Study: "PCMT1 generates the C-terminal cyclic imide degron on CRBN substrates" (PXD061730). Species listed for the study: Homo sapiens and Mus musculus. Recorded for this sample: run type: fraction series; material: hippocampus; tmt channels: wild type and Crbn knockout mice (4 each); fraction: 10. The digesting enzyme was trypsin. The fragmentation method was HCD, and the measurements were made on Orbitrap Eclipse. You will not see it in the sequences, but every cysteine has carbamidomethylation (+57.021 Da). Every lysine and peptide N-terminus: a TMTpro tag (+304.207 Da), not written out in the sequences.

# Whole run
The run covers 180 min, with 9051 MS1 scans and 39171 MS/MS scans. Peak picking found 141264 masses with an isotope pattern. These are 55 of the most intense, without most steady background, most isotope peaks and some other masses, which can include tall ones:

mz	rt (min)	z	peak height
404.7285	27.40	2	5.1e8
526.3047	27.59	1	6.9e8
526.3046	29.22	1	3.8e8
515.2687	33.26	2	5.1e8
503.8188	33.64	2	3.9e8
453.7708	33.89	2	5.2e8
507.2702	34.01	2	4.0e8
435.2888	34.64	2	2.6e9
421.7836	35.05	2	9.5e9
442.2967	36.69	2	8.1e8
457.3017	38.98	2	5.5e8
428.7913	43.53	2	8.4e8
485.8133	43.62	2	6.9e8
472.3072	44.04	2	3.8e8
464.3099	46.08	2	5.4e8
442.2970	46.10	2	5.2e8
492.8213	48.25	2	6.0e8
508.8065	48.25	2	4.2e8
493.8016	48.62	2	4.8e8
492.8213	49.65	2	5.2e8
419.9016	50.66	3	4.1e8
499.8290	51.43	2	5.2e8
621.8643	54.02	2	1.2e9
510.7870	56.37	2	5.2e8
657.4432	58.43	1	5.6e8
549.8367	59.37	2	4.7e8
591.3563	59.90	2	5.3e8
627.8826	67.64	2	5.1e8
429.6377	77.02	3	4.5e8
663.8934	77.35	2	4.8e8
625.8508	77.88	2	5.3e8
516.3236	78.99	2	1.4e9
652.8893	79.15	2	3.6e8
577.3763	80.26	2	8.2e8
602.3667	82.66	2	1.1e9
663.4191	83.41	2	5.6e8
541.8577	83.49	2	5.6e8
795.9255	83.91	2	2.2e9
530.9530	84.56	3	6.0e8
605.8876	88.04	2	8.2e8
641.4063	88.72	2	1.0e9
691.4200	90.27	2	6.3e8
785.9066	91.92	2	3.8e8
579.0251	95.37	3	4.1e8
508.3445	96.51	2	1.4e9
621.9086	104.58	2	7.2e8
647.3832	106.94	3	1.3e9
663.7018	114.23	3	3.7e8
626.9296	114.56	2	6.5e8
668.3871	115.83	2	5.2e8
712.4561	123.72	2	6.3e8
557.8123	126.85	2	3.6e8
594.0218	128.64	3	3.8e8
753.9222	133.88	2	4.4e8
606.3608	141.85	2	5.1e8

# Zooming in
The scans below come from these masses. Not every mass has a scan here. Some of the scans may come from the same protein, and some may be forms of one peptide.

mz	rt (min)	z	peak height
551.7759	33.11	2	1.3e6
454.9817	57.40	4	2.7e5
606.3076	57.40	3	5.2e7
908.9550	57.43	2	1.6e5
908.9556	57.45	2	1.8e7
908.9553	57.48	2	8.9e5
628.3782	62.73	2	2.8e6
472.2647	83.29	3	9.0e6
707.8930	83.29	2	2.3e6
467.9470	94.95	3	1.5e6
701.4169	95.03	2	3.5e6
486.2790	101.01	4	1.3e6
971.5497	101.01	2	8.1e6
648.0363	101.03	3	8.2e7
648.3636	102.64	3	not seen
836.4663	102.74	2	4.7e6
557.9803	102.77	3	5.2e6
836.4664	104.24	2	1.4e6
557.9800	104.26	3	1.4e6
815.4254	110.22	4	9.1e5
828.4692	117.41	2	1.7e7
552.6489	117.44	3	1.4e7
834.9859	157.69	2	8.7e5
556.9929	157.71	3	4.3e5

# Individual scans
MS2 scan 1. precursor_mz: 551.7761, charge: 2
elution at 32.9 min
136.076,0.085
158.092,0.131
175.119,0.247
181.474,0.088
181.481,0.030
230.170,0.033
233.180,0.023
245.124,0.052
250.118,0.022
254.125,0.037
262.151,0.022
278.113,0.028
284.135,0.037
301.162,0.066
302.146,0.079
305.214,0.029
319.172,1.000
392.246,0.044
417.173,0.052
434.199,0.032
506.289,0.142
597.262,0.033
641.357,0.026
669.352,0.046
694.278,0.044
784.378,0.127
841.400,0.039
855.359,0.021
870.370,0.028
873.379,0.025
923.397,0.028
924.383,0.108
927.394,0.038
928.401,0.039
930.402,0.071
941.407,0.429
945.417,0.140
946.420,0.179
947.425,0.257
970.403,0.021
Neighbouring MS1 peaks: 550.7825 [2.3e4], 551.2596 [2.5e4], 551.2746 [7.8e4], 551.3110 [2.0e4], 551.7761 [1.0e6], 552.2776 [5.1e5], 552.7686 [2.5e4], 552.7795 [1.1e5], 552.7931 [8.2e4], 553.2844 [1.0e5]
Candidate: SNYDGSR (99%)
Source protein: Receptor-type tyrosine-protein phosphatase eta (Ptprj, Q64455)
Peak labels: y1 175.119; y2 262.151; y3 319.172; y4 434.199; y5 597.262; b1 392.246; b2 506.289; b3 669.352; b4 784.378; b5 841.400; y1-NH3 158.092; y2-NH3 245.124; y3-H2O 301.162; y3-NH3 302.146; y4-NH3 417.173; y6-NH3 694.278; a3 641.357; internal NY-CO 250.118; internal NY 278.113; Imm-Y 136.076; cleaved tag 305.214

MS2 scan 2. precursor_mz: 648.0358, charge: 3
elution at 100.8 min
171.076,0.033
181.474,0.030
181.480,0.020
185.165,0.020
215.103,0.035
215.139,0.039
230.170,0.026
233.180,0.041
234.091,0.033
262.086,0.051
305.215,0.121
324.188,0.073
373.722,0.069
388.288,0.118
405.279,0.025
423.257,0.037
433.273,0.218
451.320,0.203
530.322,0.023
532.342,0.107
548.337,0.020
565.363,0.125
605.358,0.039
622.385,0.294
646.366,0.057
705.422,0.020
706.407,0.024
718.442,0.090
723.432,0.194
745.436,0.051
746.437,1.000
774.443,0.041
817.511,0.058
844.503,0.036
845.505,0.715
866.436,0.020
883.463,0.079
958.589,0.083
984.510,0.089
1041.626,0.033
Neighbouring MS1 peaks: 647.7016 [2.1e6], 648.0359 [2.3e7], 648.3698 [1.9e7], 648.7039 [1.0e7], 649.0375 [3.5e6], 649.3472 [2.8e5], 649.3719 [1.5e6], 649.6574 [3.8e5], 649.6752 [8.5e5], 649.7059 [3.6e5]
Candidate: QVDVVITCTGNK (99%)
Source protein: S-adenosylhomocysteine hydrolase-like protein 1 (Ahcyl1, Q80SW1)
Peak labels: y1 451.320; y2 565.363; y3 622.385; y4 723.432; y5 883.463; y6 984.510; b1 433.273; b2 532.342; b4 746.437; b5 845.505; b6 958.589; y2-NH3 548.337; y3-NH3 605.358; y4-H2O 705.422; y4-NH3 706.407; y5-NH3 866.436; b7-H2O 1041.626; a1 405.279; a4 718.442; a5 817.511; internal VD 215.103; internal IT 215.139; internal TC-CO 234.091; internal TC 262.086; cleaved tag 305.215

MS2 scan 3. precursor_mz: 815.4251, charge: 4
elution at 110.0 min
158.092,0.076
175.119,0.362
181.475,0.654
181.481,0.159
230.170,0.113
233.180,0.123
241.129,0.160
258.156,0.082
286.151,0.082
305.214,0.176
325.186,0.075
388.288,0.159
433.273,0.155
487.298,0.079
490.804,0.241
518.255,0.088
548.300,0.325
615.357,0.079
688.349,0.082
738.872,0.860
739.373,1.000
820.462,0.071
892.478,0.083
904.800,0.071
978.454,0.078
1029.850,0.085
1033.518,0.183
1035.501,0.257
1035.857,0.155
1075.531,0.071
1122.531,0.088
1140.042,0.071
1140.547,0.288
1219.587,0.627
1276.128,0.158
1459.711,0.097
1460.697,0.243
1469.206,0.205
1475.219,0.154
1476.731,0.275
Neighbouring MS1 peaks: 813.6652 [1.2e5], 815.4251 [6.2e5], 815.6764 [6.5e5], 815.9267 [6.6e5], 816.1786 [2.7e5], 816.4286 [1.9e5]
Candidate: QDKPINFSEDTRPSPCYQLAQR (99%)
Source protein: Large ribosomal subunit protein mL38 (Mrpl38, Q8K2M0)
Peak labels: y1 175.119; y4 487.298; y5 615.357; y8 1035.501; y8++ 518.255; y9 1122.531; y10 1219.587; y11++ 688.349; y12 1476.731; y12++ 738.872; y19++ 1140.042; b1 433.273; b2 548.300; b3++ 490.804; y1-NH3 158.092; y2-NH3 286.151; y12-NH3 1459.711; internal TR 258.156; internal PIN 325.186; cleaved tag 305.214; y12++ iso1 739.373

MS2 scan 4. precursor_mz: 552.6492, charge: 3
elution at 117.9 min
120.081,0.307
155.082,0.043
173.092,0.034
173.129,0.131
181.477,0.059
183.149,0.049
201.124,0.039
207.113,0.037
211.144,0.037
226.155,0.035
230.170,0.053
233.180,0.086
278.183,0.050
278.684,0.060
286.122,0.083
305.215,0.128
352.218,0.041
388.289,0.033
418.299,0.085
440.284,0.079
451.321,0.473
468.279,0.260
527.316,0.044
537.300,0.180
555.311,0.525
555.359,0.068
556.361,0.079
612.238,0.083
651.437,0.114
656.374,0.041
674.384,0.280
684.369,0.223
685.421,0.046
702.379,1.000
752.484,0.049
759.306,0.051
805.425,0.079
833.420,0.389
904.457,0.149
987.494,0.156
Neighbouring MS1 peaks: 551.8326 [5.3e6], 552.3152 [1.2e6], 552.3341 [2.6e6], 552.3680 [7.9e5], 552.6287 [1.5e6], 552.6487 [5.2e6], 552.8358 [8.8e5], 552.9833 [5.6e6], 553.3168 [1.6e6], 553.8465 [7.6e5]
Candidate: YSFMATVTK (99%)
Source protein: S-adenosylhomocysteine hydrolase-like protein 1 (Ahcyl1, Q80SW1)
Peak labels: y1 451.321; y3 651.437; y4 752.484; b1 468.279; b2 555.311; b3 702.379; b4 833.420; b5 904.457; b2-H2O 537.300; b3-H2O 684.369; b6-H2O 987.494; a1 440.284; a2 527.316; a3 674.384; a4 805.425; internal AT-H2O 155.082; internal AT 173.092; internal TV-CO 173.129; internal TV 201.124; Imm-F 120.081; cleaved tag 305.215

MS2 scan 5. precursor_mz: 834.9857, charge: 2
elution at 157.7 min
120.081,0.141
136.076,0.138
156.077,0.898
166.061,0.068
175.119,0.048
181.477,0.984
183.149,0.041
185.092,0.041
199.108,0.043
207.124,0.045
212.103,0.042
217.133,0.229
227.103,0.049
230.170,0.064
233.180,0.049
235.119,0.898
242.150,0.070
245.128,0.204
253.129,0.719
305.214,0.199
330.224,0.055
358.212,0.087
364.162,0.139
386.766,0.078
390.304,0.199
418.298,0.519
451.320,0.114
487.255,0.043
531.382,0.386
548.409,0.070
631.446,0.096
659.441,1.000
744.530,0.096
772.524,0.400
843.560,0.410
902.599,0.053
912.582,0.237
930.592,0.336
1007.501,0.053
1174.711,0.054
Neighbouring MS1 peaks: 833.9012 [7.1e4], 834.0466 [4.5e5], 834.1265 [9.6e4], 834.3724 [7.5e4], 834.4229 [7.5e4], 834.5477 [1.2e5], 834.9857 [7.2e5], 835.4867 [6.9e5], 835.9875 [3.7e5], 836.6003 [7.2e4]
Candidate: LLQIASPFLEPH (99%)
Source protein: Nuclear pore complex protein Nup155 (Nup155, Q99P88)
Peak labels: y1 156.077; y2 253.129; b1 418.298; b2 531.382; b3 659.441; b4 772.524; b5 843.560; b6 930.592; b8 1174.711; y2-H2O 235.119; y3-H2O 364.162; b6-H2O 912.582; a1 390.304; a3 631.446; a4 744.530; a6 902.599; internal SP 185.092; internal EP-CO 199.108; internal PF-CO 217.133; internal EP 227.103; internal LQ 242.150; internal PF 245.128; internal PFL 358.212; internal PFLE 487.255; Imm-F 120.081; cleaved tag 305.214

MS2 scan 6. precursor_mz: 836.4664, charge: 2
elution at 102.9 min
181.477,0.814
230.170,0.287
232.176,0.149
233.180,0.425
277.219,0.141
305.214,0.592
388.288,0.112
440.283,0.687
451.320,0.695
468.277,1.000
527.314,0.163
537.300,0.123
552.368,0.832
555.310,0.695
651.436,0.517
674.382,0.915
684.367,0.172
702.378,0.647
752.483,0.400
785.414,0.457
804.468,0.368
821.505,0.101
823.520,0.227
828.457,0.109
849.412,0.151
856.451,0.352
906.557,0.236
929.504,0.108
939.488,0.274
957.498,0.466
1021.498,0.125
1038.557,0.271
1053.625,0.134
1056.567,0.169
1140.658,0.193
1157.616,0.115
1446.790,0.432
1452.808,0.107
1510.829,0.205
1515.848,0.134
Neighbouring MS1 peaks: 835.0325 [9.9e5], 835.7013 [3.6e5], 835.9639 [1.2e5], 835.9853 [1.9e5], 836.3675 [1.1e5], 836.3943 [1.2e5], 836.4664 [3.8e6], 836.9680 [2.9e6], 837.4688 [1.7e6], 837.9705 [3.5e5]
Compared with scan 4, this peptide measures about 15.99 Da heavier. Shared peaks include scan 4's b1, b2, b3, y1, y3 and y4. Moved by the same mass: that scan's b4 to 849.412.
Candidate: YSFM(+15.99)ATVTK (99%)
Source protein: S-adenosylhomocysteine hydrolase-like protein 1 (Ahcyl1, Q80SW1)
Peak labels: y1 451.320; y2 552.368; y3 651.436; y4 752.483; y5 823.520; b1 468.277; b2 555.310; b3 702.378; b4 849.412; b6 1021.498; y6-CH4SO 906.557; y7-CH4SO 1053.625; y8-CH4SO 1140.658; b2-H2O 537.300; b3-H2O 684.367; b4-CH4SO 785.414; b5-CH4SO 856.451; b6-CH4SO 957.498; b7-CH4SO 1056.567; b8-CH4SO 1157.616; a1 440.283; a2 527.314; a3 674.382; precursor-CH4SO++ 804.468; cleaved tag 305.214

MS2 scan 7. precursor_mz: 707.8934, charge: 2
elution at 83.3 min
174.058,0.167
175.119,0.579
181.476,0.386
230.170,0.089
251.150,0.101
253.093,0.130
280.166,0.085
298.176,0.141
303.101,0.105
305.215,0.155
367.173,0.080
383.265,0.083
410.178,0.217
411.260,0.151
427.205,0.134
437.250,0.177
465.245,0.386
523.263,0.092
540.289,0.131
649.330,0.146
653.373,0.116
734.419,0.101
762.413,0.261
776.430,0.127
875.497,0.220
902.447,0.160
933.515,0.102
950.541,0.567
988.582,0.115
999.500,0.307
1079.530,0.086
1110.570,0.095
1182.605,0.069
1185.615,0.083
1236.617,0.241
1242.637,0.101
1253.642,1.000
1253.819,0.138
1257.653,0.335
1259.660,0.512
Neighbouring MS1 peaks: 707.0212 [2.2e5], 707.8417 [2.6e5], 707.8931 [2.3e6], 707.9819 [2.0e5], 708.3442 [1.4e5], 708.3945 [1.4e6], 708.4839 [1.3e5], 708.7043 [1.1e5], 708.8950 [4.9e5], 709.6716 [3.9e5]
Candidate: CPSIILHDR (99%)
Source protein: Prenylcysteine oxidase 1 (Pcyox1, Q9CQF9)
Peak labels: y1 175.119; y3 427.205; y4 540.289; y5 653.373; y8 950.541; b1 465.245; b3 649.330; b4 762.413; b5 875.497; b6 988.582; y3-NH3 410.178; y4-NH3 523.263; y8-NH3 933.515; a1 437.250; a4 734.419; internal PSI-H2O 280.166; internal PSI 298.176; internal PSII 411.260; cleaved tag 305.215

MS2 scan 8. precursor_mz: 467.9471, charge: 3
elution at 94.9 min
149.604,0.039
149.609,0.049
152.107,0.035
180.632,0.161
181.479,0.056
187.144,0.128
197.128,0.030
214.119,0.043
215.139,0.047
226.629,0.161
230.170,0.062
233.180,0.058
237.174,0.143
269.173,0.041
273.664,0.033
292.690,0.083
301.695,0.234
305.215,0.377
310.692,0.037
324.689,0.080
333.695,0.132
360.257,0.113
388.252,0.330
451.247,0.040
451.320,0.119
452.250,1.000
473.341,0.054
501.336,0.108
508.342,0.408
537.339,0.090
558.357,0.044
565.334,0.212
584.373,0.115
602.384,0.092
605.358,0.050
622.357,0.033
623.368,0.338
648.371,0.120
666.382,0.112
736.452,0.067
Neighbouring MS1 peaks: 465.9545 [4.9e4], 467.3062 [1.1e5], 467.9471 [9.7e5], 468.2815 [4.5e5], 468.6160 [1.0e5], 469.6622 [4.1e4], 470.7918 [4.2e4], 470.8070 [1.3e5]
Candidate: M(+15.99)ITIDGK (99%)
Source protein: Ras-related protein Rab-2A (Rab2a, P53994)
Peak labels: y1 451.320; y2 508.342; y3 623.368; y4 736.452; b1 452.250; b2 565.334; b3 666.382; y3-H2O 605.358; b2-CH4SO 501.336; b3-CH4SO 602.384; b3-H2O 648.371; a2 537.339; internal IT-CO 187.144; internal IT-H2O 197.128; internal IT 215.139; cleaved tag 305.215

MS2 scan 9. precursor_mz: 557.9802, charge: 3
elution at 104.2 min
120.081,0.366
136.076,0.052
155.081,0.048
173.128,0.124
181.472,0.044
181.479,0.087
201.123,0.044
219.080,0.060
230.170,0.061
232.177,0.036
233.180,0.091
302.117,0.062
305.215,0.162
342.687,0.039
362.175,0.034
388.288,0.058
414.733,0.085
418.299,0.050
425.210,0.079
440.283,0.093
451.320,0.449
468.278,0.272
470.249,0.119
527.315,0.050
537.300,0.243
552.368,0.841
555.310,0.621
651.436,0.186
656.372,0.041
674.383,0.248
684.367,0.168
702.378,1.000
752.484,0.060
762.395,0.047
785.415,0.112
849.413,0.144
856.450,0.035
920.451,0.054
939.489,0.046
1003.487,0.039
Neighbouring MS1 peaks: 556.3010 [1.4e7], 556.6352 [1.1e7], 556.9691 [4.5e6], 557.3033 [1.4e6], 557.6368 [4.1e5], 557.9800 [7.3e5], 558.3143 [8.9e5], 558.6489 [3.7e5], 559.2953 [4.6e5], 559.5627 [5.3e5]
The same neutral mass as scan 6, at another charge. Recurring here: scan 6's b1, b2, b3, b4, y1, y2, y3 and y4.
Candidate: YSFM(+15.99)ATVTK (99%)
Source protein: S-adenosylhomocysteine hydrolase-like protein 1 (Ahcyl1, Q80SW1)
Peak labels: y1 451.320; y2 552.368; y3 651.436; y4 752.484; b1 468.278; b2 555.310; b3 702.378; b4 849.413; b5 920.451; b2-H2O 537.300; b3-H2O 684.367; b4-CH4SO 785.415; b5-CH4SO 856.450; b6-H2O 1003.487; a1 440.283; a2 527.315; a3 674.383; internal TV-CO 173.128; internal TV 201.123; internal M(+15.99)A 219.080; Imm-F 120.081; Imm-Y 136.076; cleaved tag 305.215

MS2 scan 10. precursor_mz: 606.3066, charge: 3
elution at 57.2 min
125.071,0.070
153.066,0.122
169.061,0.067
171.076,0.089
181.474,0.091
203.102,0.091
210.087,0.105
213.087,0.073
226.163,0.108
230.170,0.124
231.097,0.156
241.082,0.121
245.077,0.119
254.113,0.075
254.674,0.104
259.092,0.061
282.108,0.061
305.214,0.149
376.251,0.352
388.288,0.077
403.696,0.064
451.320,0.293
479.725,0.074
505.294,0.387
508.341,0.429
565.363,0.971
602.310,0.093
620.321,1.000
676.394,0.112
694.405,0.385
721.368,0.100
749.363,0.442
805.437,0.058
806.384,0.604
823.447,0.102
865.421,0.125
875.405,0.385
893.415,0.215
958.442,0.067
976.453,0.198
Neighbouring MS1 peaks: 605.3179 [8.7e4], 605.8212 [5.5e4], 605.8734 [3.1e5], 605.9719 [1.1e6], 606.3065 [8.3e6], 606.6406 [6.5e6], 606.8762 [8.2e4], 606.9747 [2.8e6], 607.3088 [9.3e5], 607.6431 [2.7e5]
Candidate: AEDEGSTEEGGK (99%)
Source protein: Transcription elongation factor A protein-like 5 (Tceal5, Q8CCT4)
Peak labels: y1 451.320; y1++ 226.163; y2 508.341; y2++ 254.674; y3 565.363; y4 694.405; y5 823.447; b1 376.251; b2 505.294; b3 620.321; b4 749.363; b5 806.384; b6 893.415; y4-H2O 676.394; y5-H2O 805.437; b3-H2O 602.310; b6-H2O 875.405; b7-H2O 976.453; a4 721.368; a6 865.421; internal TE-CO 203.102; internal TE-H2O 213.087; internal TE 231.097; internal EE-H2O 241.082; internal ED 245.077; internal EE 259.092; cleaved tag 305.214

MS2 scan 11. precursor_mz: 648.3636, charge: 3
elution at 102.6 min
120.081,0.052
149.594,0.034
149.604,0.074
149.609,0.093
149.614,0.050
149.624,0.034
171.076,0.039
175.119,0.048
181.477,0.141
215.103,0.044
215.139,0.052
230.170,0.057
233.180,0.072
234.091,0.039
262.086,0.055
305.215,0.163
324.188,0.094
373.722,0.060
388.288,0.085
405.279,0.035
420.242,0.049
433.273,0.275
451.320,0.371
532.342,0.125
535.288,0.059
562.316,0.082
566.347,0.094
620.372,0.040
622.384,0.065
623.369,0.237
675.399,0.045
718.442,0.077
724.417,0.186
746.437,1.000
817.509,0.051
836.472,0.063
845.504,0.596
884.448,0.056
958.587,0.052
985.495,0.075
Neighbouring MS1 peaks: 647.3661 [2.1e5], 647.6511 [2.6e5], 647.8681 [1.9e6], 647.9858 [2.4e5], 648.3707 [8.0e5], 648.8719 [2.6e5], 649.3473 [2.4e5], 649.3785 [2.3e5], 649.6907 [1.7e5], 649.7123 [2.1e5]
Against scan 2, this peptide measures about 0.98 Da heavier. The peaks in common include that scan's b1, b2, b4, b5, b6 and y1. Shifted by that mass: that scan's y2 to 566.347, y3 to 623.369, y4 to 724.417, y5 to 884.448, y6 to 985.495.
Candidate: QVDVVITCTGN(+0.98)K (99%)
Source protein: S-adenosylhomocysteine hydrolase-like protein 1 (Ahcyl1, Q80SW1)
Peak labels: y1 451.320; y2 566.347; y3 623.369; y4 724.417; y5 884.448; y6 985.495; b1 433.273; b2 532.342; b4 746.437; b5 845.504; b6 958.587; a1 405.279; a4 718.442; a5 817.509; internal VD 215.103; internal IT 215.139; internal TC-CO 234.091; internal TC 262.086; cleaved tag 305.215

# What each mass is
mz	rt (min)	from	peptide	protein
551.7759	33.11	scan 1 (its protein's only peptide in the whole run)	SNYDGSR	Ptprj (rests on one peptide)
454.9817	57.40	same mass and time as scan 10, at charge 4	AEDEGSTEEGGK	Tceal5
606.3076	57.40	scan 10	AEDEGSTEEGGK	Tceal5
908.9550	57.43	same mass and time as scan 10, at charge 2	AEDEGSTEEGGK	Tceal5
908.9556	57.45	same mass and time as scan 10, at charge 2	AEDEGSTEEGGK	Tceal5
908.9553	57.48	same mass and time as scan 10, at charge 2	AEDEGSTEEGGK	Tceal5
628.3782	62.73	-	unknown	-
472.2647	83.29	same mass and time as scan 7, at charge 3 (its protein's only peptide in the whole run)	CPSIILHDR	Pcyox1 (rests on one peptide)
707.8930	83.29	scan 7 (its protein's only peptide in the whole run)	CPSIILHDR	Pcyox1 (rests on one peptide)
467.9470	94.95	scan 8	M(+15.99)ITIDGK	Rab2a
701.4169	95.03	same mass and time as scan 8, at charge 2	M(+15.99)ITIDGK	Rab2a
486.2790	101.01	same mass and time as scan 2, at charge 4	QVDVVITCTGNK	Ahcyl1
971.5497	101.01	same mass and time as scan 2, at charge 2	QVDVVITCTGNK	Ahcyl1
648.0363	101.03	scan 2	QVDVVITCTGNK	Ahcyl1
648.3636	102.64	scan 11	QVDVVITCTGN(+0.98)K	Ahcyl1
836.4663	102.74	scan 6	YSFM(+15.99)ATVTK	Ahcyl1
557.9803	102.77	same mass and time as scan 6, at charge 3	YSFM(+15.99)ATVTK	Ahcyl1
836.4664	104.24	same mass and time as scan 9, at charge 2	YSFM(+15.99)ATVTK	Ahcyl1
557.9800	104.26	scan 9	YSFM(+15.99)ATVTK	Ahcyl1
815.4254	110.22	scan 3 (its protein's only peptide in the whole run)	QDKPINFSEDTRPSPCYQLAQR	Mrpl38 (rests on one peptide)
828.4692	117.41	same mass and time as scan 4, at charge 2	YSFMATVTK	Ahcyl1
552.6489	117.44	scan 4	YSFMATVTK	Ahcyl1
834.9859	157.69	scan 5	LLQIASPFLEPH	Nup155
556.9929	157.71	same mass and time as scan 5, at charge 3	LLQIASPFLEPH	Nup155

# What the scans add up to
- Scans 2, 4, 6, 9 and 11: 2 peptides of S-adenosylhomocysteine hydrolase-like protein 1 (Ahcyl1, Q80SW1). These scans cover residues 28-36 and 366-377 of its 530 residues.